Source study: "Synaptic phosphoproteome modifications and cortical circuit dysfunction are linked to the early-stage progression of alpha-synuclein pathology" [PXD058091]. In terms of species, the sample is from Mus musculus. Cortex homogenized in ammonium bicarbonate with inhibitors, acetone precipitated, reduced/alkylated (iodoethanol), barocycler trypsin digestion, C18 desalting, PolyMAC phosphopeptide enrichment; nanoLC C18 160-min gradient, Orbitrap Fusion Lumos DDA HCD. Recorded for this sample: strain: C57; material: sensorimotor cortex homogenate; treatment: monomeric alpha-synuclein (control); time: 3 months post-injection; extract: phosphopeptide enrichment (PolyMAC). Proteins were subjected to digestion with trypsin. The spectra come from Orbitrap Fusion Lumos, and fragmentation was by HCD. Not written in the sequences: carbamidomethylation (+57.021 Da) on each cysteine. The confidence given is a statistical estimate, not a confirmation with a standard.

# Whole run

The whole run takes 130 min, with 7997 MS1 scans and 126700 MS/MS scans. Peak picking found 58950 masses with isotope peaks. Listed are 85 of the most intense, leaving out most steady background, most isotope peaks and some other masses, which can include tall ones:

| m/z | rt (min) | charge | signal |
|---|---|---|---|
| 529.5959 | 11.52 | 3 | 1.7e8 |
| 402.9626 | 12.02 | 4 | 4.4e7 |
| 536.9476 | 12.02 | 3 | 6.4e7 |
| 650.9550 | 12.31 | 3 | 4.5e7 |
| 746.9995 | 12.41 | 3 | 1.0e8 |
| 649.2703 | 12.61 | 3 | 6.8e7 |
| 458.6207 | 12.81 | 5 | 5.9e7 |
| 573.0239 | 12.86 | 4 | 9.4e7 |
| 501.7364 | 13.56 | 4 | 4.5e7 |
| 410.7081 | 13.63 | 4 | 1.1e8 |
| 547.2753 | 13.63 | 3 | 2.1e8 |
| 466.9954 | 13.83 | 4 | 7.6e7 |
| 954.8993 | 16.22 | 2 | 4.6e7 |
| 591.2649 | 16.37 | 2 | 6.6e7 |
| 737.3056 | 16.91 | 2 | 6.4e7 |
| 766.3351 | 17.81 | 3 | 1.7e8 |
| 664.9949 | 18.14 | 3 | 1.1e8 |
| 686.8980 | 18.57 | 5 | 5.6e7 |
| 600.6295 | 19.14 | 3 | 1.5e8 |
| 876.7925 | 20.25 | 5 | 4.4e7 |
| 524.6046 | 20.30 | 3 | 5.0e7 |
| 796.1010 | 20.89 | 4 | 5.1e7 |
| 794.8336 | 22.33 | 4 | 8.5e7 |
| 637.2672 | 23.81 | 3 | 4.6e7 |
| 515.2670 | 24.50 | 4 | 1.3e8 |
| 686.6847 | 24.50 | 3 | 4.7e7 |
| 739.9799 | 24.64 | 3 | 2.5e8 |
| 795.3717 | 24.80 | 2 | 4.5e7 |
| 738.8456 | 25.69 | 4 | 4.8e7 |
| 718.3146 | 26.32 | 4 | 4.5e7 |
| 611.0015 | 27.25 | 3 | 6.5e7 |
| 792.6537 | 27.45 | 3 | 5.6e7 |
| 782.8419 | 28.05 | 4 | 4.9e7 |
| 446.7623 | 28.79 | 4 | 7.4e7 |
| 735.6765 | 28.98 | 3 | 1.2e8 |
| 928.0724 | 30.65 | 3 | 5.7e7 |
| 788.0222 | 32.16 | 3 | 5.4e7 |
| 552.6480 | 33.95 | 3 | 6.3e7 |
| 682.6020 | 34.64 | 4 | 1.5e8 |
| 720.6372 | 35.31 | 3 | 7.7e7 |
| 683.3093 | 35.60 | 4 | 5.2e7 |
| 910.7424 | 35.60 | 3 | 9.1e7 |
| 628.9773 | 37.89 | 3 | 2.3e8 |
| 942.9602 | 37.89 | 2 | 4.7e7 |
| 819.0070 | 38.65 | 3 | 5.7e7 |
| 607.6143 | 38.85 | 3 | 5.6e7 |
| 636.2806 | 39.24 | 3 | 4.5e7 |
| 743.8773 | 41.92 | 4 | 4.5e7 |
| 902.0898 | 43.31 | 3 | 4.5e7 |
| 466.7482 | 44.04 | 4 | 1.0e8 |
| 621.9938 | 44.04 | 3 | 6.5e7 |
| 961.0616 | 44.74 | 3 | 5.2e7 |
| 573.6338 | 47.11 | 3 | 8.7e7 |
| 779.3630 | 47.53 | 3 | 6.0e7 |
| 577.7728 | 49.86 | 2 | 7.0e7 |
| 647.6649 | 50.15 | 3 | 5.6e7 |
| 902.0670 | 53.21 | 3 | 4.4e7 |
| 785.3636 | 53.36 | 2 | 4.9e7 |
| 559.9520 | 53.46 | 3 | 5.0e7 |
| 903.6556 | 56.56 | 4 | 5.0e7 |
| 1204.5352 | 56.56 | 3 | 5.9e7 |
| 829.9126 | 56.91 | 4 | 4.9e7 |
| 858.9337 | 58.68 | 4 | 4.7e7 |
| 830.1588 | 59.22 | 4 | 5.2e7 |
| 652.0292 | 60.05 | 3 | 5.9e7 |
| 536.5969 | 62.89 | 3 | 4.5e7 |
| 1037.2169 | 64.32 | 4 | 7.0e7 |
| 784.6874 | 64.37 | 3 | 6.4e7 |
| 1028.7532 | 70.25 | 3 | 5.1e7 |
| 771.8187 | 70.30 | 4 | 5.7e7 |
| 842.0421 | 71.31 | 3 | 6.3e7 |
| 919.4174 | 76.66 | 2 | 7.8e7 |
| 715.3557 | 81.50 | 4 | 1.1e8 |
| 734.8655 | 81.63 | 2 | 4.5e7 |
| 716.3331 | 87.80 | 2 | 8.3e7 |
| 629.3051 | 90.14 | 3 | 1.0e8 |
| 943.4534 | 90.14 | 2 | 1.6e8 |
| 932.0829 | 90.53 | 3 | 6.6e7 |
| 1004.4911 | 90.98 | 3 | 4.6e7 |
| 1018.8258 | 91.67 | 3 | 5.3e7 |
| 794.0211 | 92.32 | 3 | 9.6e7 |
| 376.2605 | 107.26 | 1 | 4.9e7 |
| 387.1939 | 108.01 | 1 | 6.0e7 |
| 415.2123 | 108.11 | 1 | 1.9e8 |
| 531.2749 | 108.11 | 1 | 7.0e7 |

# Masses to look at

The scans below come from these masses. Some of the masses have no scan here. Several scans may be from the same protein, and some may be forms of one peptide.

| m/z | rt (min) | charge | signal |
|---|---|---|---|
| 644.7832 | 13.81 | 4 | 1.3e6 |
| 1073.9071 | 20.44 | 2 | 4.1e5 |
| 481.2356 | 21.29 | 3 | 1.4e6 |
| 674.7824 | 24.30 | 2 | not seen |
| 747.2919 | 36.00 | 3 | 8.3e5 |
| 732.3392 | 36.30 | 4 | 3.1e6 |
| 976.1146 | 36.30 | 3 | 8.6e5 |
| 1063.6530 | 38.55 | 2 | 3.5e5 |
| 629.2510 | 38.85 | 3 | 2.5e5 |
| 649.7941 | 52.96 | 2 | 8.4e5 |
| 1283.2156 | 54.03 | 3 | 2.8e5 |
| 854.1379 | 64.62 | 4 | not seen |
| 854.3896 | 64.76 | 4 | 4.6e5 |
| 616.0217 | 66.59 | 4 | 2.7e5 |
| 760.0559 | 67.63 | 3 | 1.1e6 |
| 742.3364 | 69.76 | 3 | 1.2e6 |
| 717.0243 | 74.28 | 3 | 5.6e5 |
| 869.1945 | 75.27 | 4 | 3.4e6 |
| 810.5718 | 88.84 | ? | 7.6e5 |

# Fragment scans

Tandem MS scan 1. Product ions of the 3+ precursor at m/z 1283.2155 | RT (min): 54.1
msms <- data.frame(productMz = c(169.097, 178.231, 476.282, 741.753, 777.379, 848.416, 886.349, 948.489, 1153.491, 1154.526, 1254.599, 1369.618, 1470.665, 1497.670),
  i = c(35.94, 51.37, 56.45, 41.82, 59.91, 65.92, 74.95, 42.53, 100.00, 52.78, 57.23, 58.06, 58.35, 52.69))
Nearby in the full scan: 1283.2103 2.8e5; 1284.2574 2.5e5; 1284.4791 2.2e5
Peak labels: y4 at 476.28; y7 at 777.38; y8 at 848.42; y12 at 1254.60; y13 at 1369.62; y15 at 1497.67; int. PA at 169.10
Call: LS(+79.97)DPAVCGDRQPGDPSNTSAEDGADSGYVAADDTLSR picked at isotope +1 [0.20] or LSDPAVCGDRQPGDPS(+79.97)NTSAEDGADSGYVAADDTLSR picked at isotope +1 [0.15] or LSDPAVCGDRQPGDPSNTS(+79.97)AEDGADSGYVAADDTLSR picked at isotope +1 [0.15] or LSDPAVCGDRQPGDPSNT(+79.97)SAEDGADSGYVAADDTLSR picked at isotope +1 [0.05]
The fragments leave the site open.

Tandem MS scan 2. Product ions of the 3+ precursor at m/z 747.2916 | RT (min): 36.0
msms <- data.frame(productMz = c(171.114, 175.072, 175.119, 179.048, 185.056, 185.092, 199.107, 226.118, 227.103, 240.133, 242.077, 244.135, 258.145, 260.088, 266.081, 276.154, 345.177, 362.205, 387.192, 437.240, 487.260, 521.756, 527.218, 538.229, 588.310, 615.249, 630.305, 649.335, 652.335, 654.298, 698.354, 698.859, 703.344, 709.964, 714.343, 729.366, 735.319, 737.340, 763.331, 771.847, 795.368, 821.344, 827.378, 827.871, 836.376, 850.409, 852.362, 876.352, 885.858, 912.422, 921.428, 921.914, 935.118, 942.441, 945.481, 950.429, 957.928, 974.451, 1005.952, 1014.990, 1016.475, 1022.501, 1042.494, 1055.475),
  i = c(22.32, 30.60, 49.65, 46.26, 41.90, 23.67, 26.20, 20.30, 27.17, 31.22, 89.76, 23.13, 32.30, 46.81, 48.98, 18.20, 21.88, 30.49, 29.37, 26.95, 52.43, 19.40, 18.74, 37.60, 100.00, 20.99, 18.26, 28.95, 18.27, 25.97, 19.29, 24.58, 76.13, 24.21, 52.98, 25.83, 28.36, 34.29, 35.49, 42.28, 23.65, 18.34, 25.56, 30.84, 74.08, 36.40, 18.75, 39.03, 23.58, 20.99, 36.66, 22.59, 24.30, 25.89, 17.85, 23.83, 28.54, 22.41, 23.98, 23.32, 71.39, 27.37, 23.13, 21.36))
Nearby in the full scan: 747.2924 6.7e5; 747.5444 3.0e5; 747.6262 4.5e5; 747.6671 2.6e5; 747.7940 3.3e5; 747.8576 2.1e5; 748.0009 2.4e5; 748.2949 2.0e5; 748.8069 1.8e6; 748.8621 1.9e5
Peak labels: y1 at 175.12; y4 at 487.26; y4++ at 244.14; y5 at 588.31; y7 at 850.41; b3 at 260.09; y9-H3PO4 at 1016.48; y13-H3PO4++ at 763.33; b2-H2O at 185.06; b3-H2O at 242.08; a2 at 175.07; int. SGL-H2O at 240.13; int. SGL at 258.15
Call: DSGLEDGRES(+79.97)PS(+79.97)FDTPSQR [0.90]

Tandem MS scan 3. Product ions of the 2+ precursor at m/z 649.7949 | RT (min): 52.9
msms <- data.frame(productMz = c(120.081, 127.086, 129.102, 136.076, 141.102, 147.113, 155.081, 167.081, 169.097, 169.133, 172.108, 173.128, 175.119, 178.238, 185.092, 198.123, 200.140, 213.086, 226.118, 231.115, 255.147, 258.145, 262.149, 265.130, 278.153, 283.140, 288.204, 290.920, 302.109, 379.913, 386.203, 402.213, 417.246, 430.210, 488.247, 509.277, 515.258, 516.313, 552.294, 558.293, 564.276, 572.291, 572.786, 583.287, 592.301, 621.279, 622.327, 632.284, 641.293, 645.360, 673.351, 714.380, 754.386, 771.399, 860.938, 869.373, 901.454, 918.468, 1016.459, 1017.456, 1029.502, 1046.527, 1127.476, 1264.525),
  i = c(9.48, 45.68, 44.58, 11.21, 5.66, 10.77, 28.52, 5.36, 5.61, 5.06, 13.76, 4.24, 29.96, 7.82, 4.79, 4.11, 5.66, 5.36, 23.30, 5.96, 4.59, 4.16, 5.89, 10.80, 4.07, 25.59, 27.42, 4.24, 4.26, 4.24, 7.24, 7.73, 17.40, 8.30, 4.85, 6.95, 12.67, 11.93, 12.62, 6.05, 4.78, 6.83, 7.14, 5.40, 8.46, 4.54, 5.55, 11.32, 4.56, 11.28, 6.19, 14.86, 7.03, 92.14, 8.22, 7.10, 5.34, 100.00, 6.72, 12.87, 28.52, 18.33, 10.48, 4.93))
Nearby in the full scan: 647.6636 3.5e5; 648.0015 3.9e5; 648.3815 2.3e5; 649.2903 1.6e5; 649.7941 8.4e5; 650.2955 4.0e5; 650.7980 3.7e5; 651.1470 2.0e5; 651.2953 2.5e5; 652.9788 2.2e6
Peak labels: y1 at 175.12; y2 at 288.20; y3 at 417.25; y4 at 516.31; y5 at 645.36; y7 at 869.37; y8 at 1016.46; y10++ at 621.28; b2 at 155.08; b3 at 283.14; b4 at 430.21; y6-H3PO4 at 714.38; y7-H3PO4 at 771.40; y7-H3PO4++ at 386.20; y8-H3PO4 at 918.47; y9-H3PO4 at 1046.53; y9-NH3 at 1127.48; y10-H3PO4++ at 572.29; b3-H2O at 265.13; a2 at 127.09; a3 at 255.15; a4 at 402.21; int. PQ-CO at 198.12; int. PQ at 226.12; imm. F at 120.08
Call: GPQFGS(+79.97)EVELR [0.99]

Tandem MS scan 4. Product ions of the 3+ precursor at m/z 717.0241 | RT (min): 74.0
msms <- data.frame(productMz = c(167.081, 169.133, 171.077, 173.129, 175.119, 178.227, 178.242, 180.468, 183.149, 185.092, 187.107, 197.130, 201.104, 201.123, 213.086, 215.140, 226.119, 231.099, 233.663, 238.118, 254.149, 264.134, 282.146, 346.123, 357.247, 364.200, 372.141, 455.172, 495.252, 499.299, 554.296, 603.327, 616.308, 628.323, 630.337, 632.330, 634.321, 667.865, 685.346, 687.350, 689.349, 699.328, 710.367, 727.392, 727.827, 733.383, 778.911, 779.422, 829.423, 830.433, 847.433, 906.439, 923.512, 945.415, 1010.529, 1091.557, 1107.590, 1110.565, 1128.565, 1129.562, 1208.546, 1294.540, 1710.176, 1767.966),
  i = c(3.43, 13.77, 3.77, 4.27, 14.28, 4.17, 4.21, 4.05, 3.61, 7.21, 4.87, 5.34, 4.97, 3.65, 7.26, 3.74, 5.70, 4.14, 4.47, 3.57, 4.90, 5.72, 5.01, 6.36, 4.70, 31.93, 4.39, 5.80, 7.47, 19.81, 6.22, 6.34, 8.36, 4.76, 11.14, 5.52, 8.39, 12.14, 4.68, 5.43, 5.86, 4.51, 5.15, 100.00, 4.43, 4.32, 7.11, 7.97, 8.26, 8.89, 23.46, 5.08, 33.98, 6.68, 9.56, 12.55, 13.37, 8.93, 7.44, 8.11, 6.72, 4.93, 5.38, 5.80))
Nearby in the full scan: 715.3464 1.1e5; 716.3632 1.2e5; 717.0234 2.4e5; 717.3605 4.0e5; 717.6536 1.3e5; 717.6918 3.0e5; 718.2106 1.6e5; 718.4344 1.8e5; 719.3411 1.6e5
Peak labels: y1 at 175.12; y5 at 499.30; y6 at 630.34; y7 at 727.39; y7++ at 364.20; y9 at 923.51; y11 at 1107.59; y11++ at 554.30; y16++ at 778.91; b10 at 945.42; y7-NH3 at 710.37; b6-H3PO4 at 495.25; b10-H3PO4 at 847.43; b13-H3PO4 at 1128.57; b13-H2O at 1208.55; int. PS-H2O at 167.08; int. PV-CO at 169.13; int. PS at 185.09; int. PV at 197.13; int. GPA at 226.12; int. PPS-H2O at 264.13; int. PPS at 282.15; b13-H3PO4 iso1 at 1129.56
Call: ASGPLS(+79.97)PPTGPPSPVPMGPAVR [0.75] or AS(+79.97)GPLSPPTGPPSPVPMGPAVR [0.10]
The fragments leave the site open.

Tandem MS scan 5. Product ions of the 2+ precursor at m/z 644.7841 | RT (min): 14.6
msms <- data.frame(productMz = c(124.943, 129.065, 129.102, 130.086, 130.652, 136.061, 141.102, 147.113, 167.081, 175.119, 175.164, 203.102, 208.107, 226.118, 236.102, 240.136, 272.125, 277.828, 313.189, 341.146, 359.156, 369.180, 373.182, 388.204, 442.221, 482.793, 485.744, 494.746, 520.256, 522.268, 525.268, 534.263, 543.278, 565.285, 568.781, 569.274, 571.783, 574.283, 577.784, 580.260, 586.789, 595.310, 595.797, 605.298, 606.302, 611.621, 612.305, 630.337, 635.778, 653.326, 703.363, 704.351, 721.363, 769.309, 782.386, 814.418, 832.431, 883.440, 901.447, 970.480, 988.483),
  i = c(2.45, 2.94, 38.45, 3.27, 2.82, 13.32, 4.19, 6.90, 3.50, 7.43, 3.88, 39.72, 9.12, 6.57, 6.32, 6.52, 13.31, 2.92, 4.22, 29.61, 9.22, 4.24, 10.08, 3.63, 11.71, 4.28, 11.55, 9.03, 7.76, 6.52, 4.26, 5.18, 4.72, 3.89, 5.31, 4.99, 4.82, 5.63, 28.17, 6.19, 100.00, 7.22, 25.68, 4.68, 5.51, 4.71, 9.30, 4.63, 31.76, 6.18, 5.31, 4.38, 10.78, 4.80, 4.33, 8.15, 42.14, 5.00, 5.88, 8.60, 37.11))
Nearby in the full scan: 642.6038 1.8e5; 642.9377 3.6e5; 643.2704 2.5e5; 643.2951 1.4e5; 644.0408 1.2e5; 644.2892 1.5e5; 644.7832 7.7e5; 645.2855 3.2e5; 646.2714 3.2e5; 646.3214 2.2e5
Peak labels: y2 at 203.10; y7 at 769.31; y10++ at 580.26; b3 at 373.18; b4 at 520.26; b7 at 832.43; y3-H3PO4 at 272.13; y4-H3PO4 at 359.16; y6-H3PO4 at 574.28; b7-H2O at 814.42; b8-H2O at 901.45; b9-H3PO4 at 988.48; b9-H3PO4++ at 494.75; prec-H3PO4++ at 595.80; prec-H2O++ at 635.78; int. PSK at 313.19
Call: ESRFPSKSS(+79.97)PS [0.80] or ESRFPSKS(+79.97)SPS [0.20]
The fragments leave the site open.

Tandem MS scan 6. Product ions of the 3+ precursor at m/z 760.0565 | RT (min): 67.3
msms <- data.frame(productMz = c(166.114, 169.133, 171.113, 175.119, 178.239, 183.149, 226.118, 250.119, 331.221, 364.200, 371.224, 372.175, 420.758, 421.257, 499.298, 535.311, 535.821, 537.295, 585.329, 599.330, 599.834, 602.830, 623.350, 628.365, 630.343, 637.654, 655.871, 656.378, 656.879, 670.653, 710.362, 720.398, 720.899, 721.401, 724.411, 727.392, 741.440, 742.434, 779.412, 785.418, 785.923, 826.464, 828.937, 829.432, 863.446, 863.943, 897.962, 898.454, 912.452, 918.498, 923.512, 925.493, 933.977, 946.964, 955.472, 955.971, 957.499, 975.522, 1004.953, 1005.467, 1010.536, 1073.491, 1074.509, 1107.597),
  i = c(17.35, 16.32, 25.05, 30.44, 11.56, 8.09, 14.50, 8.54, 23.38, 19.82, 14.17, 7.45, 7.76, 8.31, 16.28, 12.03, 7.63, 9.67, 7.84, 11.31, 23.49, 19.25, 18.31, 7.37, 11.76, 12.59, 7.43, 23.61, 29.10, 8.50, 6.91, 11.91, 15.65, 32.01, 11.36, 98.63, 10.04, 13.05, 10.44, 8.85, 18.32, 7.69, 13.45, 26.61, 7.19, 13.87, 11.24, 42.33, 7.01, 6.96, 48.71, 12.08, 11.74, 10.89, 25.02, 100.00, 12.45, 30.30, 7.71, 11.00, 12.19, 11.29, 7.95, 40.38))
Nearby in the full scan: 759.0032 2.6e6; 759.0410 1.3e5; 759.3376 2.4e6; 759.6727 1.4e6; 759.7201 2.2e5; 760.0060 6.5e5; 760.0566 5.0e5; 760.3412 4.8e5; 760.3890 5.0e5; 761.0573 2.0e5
Peak labels: y1 at 175.12; y5 at 499.30; y6 at 630.34; y7 at 727.39; y7++ at 364.20; y8 at 826.46; y9 at 923.51; y10 at 1010.54; y11 at 1107.60; y12++ at 602.83; y7-NH3 at 710.36; b7-H3PO4 at 623.35; b8-H3PO4 at 720.40; b10-H3PO4 at 918.50; b11-H3PO4 at 975.52; int. GPA at 226.12; b8-H3PO4 iso1 at 721.40
Call: KASGPLS(+79.97)PPTGPPSPVPMGPAVR picked at isotope +1 [0.85] or KAS(+79.97)GPLSPPTGPPSPVPMGPAVR picked at isotope +1 [0.10]
The fragments leave the site open.

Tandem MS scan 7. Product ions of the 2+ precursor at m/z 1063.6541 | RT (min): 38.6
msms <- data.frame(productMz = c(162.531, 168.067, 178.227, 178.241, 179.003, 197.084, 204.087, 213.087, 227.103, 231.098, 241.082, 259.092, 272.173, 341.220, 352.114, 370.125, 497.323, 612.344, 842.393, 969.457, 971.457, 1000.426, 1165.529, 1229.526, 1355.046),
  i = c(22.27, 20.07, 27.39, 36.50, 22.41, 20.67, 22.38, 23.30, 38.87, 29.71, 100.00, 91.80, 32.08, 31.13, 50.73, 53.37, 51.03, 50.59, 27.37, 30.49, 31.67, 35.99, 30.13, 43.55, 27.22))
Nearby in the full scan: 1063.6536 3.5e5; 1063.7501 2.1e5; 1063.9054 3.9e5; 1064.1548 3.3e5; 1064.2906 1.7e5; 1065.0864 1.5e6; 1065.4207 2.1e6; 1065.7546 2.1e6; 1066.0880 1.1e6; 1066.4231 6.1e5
Peak labels: b3 at 341.22; b4 at 497.32
Call: LVQRLGLTFLKPKVATWR [0.60]

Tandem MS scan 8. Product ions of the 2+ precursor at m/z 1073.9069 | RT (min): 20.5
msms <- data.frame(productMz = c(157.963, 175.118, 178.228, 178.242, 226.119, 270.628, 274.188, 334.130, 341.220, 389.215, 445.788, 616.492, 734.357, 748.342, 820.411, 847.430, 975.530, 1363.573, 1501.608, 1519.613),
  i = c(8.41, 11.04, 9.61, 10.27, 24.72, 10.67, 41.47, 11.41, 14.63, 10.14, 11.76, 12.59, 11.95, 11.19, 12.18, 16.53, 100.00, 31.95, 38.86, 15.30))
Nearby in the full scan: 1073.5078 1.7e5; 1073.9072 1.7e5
Peak labels: y1 at 175.12; y2 at 274.19; y3 at 389.22; y6 at 748.34; y11 at 1363.57; y13-H3PO4 at 1519.61
Call: SGPQCSS(+79.97)PTCQEETEDVR [0.75] or SGPQCS(+79.97)SPTCQEETEDVR [0.15]
The fragments leave the site open.

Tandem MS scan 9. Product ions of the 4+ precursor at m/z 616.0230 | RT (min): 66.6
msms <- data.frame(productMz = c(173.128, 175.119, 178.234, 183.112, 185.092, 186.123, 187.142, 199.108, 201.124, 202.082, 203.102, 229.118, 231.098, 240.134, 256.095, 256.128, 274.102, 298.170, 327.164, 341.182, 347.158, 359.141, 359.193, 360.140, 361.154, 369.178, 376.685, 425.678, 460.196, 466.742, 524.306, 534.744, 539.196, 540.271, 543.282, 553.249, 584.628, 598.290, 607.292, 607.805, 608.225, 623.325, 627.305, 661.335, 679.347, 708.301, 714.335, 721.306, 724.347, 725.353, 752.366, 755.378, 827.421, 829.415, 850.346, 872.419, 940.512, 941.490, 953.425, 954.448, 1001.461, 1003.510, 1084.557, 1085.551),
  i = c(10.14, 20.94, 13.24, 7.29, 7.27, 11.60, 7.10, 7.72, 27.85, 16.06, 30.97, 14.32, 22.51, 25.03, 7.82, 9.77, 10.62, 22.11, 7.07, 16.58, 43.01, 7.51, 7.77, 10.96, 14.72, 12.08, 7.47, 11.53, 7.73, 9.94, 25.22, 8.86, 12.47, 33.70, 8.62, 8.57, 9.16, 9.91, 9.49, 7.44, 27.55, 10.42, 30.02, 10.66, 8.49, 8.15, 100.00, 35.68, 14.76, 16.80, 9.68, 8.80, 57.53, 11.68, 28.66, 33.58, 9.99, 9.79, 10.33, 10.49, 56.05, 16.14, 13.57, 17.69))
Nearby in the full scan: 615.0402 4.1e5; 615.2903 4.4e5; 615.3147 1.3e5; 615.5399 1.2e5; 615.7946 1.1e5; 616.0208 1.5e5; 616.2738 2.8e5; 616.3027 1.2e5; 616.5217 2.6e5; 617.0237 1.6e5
Peak labels: y1 at 175.12; y4 at 540.27; y5 at 627.31; y6 at 714.34; y7 at 827.42; y8 at 940.51; y10 at 1084.56; b5 at 539.20; y11-H2O++ at 598.29; y17-NH3++ at 953.43; b6-H3PO4 at 608.23; b7-H3PO4 at 721.31; b7-H3PO4++ at 361.15; b8-H3PO4 at 850.35; b8-H3PO4++ at 425.68; int. EGS-H2O at 256.10; int. EGS at 274.10; y10 iso1 at 1085.55
Call: RSS(+79.97)AGS(+79.97)LESNVEGSIISSPHMR [0.50] or RS(+79.97)SAGS(+79.97)LESNVEGSIISSPHMR [0.45]
The fragments leave the site open.

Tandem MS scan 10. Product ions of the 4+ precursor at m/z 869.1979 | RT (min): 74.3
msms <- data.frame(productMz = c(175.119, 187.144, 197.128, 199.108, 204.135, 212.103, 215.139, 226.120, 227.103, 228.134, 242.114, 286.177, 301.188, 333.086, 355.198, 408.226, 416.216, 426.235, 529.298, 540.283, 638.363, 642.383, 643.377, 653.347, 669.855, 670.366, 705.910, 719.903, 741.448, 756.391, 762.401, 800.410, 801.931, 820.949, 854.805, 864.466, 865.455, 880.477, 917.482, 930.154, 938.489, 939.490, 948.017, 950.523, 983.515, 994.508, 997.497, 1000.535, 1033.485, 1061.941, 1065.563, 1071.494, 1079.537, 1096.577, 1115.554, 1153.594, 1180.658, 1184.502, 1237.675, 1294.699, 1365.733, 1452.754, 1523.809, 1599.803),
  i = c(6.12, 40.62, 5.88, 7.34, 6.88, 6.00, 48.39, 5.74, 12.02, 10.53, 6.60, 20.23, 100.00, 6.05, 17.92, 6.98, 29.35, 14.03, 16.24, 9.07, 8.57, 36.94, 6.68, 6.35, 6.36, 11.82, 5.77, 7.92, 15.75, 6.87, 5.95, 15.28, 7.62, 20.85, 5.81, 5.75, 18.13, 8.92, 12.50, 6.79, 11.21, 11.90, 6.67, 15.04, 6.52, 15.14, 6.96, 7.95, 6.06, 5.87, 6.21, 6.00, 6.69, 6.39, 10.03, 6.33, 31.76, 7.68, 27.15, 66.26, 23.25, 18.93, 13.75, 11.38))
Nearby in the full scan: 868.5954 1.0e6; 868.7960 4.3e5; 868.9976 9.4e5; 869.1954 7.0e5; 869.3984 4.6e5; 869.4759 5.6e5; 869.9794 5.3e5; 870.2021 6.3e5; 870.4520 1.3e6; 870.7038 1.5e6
Peak labels: nothing assigned
Call: unassigned

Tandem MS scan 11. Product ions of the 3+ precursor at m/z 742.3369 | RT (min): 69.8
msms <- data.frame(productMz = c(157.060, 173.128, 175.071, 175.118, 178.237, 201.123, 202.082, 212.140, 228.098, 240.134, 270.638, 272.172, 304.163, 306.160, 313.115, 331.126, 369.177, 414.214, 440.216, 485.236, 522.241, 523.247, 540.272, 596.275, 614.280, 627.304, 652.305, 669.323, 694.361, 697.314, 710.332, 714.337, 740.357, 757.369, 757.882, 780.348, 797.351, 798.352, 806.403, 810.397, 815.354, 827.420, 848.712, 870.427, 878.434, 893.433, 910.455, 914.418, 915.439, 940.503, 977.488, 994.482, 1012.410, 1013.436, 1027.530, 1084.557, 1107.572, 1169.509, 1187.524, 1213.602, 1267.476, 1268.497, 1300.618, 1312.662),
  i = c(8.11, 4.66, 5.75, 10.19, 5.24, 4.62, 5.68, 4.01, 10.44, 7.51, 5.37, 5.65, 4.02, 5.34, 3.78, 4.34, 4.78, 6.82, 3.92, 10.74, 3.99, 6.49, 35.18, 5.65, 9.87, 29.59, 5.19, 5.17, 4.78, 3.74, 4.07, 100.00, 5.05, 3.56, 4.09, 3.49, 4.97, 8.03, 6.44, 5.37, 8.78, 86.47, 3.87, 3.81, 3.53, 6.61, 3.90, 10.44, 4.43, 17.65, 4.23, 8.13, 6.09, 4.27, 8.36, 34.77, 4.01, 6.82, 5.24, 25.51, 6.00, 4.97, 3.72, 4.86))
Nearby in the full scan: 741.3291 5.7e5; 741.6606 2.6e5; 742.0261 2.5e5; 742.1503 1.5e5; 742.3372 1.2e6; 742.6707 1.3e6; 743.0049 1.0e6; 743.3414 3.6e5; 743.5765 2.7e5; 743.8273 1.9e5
Peak labels: y1 at 175.12; y2 at 306.16; y4 at 540.27; y4++ at 270.64; y5 at 627.30; y6 at 714.34; y7 at 827.42; y7++ at 414.21; y8 at 940.50; y9 at 1027.53; y10 at 1084.56; y11 at 1213.60; y12 at 1312.66; y14++ at 757.37; y16++ at 878.43; b2 at 175.07; y4-NH3 at 523.25; y6-NH3 at 697.31; y7-NH3 at 810.40; b2-H2O at 157.06; b3-H2O at 228.10; b6-H3PO4 at 485.24; b7-H3PO4 at 614.28; b9-H3PO4 at 815.35; b10-H3PO4 at 914.42; b13-H3PO4 at 1187.52; b13-H2O at 1267.48; int. SI-CO at 173.13; int. SI at 201.12; int. SN at 202.08; int. ESN-H2O at 313.12; int. ESN at 331.13
Call: SSAGS(+79.97)LESNVEGSIISSPHMR [0.75] or SS(+79.97)AGSLESNVEGSIISSPHMR [0.10] or S(+79.97)SAGSLESNVEGSIISSPHMR [0.10]
The fragments leave the site open.

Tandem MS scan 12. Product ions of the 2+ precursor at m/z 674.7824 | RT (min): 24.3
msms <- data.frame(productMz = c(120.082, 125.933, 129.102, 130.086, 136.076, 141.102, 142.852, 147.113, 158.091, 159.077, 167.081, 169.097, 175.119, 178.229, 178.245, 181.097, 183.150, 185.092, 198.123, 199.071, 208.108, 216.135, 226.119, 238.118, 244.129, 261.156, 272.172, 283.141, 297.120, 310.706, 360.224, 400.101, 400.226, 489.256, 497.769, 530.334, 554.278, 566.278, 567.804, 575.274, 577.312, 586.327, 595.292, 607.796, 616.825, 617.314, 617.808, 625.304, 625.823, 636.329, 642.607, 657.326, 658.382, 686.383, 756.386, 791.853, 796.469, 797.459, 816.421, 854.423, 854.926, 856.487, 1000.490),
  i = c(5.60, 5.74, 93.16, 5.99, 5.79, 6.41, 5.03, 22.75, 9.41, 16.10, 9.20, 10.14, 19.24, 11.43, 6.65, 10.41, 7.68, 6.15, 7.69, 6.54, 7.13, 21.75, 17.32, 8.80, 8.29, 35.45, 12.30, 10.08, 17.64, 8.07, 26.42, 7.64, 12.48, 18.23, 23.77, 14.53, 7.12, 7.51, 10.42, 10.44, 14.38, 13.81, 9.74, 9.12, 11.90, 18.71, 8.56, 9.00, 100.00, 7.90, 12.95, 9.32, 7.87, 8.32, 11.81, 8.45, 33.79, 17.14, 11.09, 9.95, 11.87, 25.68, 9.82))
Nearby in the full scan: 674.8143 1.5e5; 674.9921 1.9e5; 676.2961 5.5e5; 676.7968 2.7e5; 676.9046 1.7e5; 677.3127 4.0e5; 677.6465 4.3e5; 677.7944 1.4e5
Peak labels: y1 at 147.11; y2 at 261.16; y3 at 360.22; y5 at 530.33; y6 at 658.38; y8 at 856.49; b2 at 159.08; y1-H2O at 129.10; y1-NH3 at 130.09; y2-NH3 at 244.13; y11-H3PO4++ at 575.27
Call: TGS(+79.97)S(+79.97)PTQGIVNK [0.95]

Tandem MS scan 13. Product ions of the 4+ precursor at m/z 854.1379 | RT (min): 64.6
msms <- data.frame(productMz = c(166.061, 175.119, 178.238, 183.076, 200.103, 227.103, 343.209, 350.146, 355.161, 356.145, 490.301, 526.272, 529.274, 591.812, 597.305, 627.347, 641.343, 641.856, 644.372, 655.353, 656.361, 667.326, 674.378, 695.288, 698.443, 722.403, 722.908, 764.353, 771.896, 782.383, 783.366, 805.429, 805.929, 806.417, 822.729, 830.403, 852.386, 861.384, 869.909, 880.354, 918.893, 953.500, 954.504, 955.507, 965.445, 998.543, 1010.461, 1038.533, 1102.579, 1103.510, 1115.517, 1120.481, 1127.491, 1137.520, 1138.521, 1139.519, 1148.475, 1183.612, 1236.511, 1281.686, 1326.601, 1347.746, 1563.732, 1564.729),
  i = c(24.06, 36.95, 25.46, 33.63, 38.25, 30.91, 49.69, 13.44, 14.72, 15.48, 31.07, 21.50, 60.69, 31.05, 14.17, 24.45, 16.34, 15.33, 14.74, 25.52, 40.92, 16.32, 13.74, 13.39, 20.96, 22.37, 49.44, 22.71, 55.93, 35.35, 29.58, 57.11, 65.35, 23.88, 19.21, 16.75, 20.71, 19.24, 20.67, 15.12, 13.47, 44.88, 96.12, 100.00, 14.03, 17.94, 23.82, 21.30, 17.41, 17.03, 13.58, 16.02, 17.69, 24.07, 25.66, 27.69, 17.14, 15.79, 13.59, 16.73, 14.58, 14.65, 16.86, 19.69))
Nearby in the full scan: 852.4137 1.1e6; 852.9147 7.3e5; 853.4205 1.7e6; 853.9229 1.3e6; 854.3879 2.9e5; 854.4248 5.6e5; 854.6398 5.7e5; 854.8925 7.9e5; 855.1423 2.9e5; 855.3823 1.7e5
Peak labels: y1 at 175.12; y3 at 343.21; y7 at 695.29; b6 at 698.44; b10++ at 591.81; b11 at 1281.69; b11++ at 641.34; b22++ at 1183.61; y6-H3PO4 at 526.27; y7-H3PO4 at 597.31; y18-H3PO4++ at 861.38; prec+++ at 1138.52
Call: KLETLLHSMEVAQNGVAKEEGTGES(+79.97)AGGS(+79.97)PAR [0.85] or KLETLLHSMEVAQNGVAKEEGT(+79.97)GESAGGS(+79.97)PAR [0.05]
The fragments leave the site open.

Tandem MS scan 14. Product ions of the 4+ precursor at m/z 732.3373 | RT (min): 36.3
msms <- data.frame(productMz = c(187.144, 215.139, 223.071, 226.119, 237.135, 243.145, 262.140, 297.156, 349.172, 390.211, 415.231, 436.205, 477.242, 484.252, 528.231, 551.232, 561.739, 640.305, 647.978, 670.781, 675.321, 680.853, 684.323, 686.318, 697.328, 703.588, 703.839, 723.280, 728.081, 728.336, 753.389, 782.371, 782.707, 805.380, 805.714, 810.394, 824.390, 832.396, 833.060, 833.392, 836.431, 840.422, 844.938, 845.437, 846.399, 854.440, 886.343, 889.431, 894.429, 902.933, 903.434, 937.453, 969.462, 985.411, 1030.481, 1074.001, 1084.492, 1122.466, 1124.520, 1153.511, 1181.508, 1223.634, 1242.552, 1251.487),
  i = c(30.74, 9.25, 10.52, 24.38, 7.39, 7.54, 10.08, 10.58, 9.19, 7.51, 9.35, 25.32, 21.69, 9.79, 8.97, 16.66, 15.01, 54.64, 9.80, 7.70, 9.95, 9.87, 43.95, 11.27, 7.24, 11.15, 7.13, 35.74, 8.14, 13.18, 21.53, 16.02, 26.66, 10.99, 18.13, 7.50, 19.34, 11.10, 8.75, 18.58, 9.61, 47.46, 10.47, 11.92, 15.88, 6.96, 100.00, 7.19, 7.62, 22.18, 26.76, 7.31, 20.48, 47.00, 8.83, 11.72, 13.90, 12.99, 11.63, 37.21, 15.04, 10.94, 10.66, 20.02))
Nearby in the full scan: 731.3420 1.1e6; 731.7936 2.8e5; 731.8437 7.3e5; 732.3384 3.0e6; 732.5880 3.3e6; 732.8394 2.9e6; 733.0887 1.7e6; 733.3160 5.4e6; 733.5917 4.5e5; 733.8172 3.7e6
Peak labels: y2 at 262.14; y3 at 349.17; y4 at 436.21; y5 at 551.23; y7 at 723.28; y8 at 886.34; y9 at 985.41; y10 at 1122.47; y10++ at 561.74; y18++ at 937.45; y20++ at 1030.48; y21++ at 1074.00; y22++ at 1124.52; y23+++ at 782.37; b4 at 415.23; b17++ at 846.40; b18++ at 902.93; b19+++ at 647.98; b3-NH3 at 297.16; b5-H3PO4 at 484.25; b18-NH3++ at 894.43; prec-NH3++++ at 728.08; prec-NH3++++ iso1 at 728.34; y23+++ iso1 at 782.71; b18++ iso1 at 903.43
Call: ANKTS(+79.97)PTSGEGTRPGGIIHVYGDDSSDK [0.95]

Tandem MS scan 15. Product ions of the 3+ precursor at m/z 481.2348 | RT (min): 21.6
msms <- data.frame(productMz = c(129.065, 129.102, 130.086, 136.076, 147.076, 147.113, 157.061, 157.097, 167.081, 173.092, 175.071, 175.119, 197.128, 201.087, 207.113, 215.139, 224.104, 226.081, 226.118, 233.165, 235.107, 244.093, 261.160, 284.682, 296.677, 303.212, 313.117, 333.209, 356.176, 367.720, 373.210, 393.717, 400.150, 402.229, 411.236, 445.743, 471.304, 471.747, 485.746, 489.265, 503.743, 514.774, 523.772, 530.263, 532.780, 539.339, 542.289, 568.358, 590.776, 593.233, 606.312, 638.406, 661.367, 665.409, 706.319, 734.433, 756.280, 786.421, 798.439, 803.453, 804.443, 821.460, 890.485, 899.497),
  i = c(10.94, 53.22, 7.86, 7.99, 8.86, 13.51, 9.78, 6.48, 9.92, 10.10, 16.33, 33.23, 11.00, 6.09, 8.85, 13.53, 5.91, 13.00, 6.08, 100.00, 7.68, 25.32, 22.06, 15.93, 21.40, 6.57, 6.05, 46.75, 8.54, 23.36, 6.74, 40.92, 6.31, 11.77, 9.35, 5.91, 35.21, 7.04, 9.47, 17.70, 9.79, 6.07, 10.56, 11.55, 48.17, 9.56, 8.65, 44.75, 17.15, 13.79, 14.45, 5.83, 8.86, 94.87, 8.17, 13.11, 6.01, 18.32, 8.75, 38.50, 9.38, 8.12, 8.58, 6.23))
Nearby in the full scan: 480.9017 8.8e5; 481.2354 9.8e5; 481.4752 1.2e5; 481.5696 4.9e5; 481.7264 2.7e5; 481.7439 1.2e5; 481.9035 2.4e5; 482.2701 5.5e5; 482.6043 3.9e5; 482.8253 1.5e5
Peak labels: y1 at 175.12; y2 at 303.21; y4 at 471.30; y5 at 568.36; y5++ at 284.68; y6 at 665.41; y6++ at 333.21; y9++ at 503.74; y11++ at 590.78; b2 at 261.16; y7-H3PO4 at 734.43; y7-H3PO4++ at 367.72; y8-H3PO4 at 821.46; y8-H3PO4++ at 411.24; a2 at 233.17; int. SS-CO at 147.08; int. SS-H2O at 157.06; int. SS at 175.07; int. FS-CO at 207.11; int. FS at 235.11
Call: LFSSSSS(+79.97)PPPAKR picked at isotope +1 [0.98]

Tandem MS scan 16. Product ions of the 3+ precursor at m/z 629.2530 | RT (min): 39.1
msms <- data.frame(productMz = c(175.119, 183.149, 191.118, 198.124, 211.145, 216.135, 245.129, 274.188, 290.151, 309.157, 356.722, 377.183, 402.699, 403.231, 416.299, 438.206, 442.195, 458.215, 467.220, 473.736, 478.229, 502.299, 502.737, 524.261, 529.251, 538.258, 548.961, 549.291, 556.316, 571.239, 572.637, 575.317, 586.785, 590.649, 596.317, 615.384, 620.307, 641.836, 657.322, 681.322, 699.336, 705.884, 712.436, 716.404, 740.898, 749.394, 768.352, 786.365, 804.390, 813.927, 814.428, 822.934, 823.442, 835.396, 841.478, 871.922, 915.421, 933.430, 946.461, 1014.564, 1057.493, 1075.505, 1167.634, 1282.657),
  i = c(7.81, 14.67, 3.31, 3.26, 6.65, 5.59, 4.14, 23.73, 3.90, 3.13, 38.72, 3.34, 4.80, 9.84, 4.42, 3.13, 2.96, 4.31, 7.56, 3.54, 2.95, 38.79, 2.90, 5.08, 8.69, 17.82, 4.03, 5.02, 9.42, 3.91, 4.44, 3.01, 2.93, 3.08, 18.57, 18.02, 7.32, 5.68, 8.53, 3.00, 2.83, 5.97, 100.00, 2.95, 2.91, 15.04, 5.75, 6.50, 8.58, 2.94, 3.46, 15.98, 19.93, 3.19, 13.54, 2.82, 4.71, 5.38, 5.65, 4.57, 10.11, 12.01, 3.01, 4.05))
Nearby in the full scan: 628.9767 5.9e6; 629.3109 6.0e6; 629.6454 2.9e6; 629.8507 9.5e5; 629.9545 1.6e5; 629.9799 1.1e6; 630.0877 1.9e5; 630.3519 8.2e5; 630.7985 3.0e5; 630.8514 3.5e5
Peak labels: y1 at 175.12; y3 at 403.23; b7 at 681.32; b8 at 768.35; b5-H2O++ at 245.13
Call: FSKSGSSSAY(+79.97)T(+79.97)GYVER [0.70] or FSKSGSSSAYT(+79.97)GY(+79.97)VER [0.05] or FSKSGSSSAY(+79.97)TGY(+79.97)VER [0.05]
The fragments leave the site open.

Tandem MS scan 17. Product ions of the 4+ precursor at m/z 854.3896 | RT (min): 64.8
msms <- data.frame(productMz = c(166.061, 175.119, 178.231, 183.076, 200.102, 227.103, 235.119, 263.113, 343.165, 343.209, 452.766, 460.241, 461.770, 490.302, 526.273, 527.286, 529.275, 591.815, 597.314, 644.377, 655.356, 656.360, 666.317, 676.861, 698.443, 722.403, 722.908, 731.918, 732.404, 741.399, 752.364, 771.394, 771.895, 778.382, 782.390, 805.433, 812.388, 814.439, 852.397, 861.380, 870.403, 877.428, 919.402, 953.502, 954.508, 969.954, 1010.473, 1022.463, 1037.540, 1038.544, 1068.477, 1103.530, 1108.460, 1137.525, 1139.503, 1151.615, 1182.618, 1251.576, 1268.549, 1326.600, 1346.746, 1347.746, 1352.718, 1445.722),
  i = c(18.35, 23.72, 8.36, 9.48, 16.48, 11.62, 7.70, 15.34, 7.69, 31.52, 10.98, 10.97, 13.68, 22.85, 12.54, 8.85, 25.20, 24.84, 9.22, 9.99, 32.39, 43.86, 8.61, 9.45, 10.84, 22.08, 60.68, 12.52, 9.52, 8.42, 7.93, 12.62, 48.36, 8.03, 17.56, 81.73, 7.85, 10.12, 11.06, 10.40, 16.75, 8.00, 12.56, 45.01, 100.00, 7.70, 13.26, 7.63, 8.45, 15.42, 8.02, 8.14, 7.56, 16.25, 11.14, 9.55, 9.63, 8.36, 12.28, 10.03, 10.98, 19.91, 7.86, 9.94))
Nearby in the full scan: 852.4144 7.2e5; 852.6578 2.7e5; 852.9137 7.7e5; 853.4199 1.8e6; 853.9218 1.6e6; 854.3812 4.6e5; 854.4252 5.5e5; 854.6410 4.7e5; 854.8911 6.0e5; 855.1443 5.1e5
Peak labels: y1 at 175.12; y3 at 343.21; b6 at 698.44; b8++ at 461.77; b9++ at 527.29; b10 at 1182.62; b10++ at 591.82; b12 at 1352.72; b12++ at 676.86; y6-H3PO4 at 526.27; y7-H3PO4 at 597.31; y10-H3PO4 at 870.40; y18-H3PO4++ at 861.38; b8-H2O++ at 452.77
Call: KLETLLHSMEVAQNGVAKEEGT(+79.97)GESAGGS(+79.97)PAR picked at isotope +1 [0.60] or KLETLLHSMEVAQNGVAKEEGTGES(+79.97)AGGS(+79.97)PAR picked at isotope +1 [0.20] or KLETLLHSMEVAQN(+0.98)GVAKEEGT(+79.97)GES(+79.97)AGGSPAR [0.10]

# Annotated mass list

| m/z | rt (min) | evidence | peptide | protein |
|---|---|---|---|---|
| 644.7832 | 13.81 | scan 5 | ESRFPSKSS(+79.97)PS (site uncertain) | Slc4a10 |
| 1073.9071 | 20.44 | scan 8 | SGPQCSS(+79.97)PTCQEETEDVR (site uncertain) | Palmd |
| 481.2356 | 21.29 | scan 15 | LFSSSSS(+79.97)PPPAKR picked at isotope +1 | Mapk8ip3 |
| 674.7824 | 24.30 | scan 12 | TGS(+79.97)S(+79.97)PTQGIVNK | Mapk8ip3 |
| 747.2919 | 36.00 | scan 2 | DSGLEDGRES(+79.97)PS(+79.97)FDTPSQR | Slc4a10 |
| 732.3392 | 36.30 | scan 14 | ANKTS(+79.97)PTSGEGTRPGGIIHVYGDDSSDK | Mapk8ip3 |
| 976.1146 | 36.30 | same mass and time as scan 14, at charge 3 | ANKTS(+79.97)PTSGEGTRPGGIIHVYGDDSSDK | Mapk8ip3 |
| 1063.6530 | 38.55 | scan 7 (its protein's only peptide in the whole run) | LVQRLGLTFLKPKVATWR (uncertain) | Tbcd, if the peptide is right (rests on one peptide) |
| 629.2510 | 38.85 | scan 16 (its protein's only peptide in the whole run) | FSKSGSSSAY(+79.97)T(+79.97)GYVER (site uncertain) | Mttp (rests on one peptide) |
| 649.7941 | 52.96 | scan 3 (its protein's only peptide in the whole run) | GPQFGS(+79.97)EVELR | Ace (rests on one peptide) |
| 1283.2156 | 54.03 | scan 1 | LS(+79.97)DPAVCGDRQPGDPSNTSAEDGADSGYVAADDTLSR picked at isotope +1 (only a guess) | Snph, if the peptide is right |
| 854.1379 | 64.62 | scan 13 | KLETLLHSMEVAQNGVAKEEGTGES(+79.97)AGGS(+79.97)PAR (site uncertain) | Snph |
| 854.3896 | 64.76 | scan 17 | KLETLLHSMEVAQNGVAKEEGT(+79.97)GESAGGS(+79.97)PAR picked at isotope +1 (modification uncertain) | Snph |
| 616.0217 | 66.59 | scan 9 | RSS(+79.97)AGS(+79.97)LESNVEGSIISSPHMR (site uncertain) | Iqsec1 |
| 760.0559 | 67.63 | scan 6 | KASGPLS(+79.97)PPTGPPSPVPMGPAVR picked at isotope +1 (site uncertain) | Tsc2 |
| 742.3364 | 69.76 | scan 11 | SSAGS(+79.97)LESNVEGSIISSPHMR (site uncertain) | Iqsec1 |
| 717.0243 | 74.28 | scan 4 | ASGPLS(+79.97)PPTGPPSPVPMGPAVR (site uncertain) | Tsc2 |
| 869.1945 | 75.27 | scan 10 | no label | - |
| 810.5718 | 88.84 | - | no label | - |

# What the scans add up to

- Scans 2 and 5: 2 peptides of Sodium-driven chloride bicarbonate exchanger (Slc4a10, Q5DTL9). These scans cover residues 80-98 and 1108-1118 of its 1118 residues.
- Scans 4 and 6: 2 peptides of Tuberin (Tsc2, Q61037). These scans cover residues 658-680 of its 1814 residues.
- Scans 9 and 11: 2 peptides of IQ motif and Sec7 domain 1 (Iqsec1, E9PUA3). These scans cover residues 922-943 of its 1099 residues.
- Scans 12, 14 and 15: 3 peptides of C-Jun-amino-terminal kinase-interacting protein 3 (Mapk8ip3, Q9ESN9). These scans cover residues 363-374, 580-592 and 1188-1215 of its 1337 residues.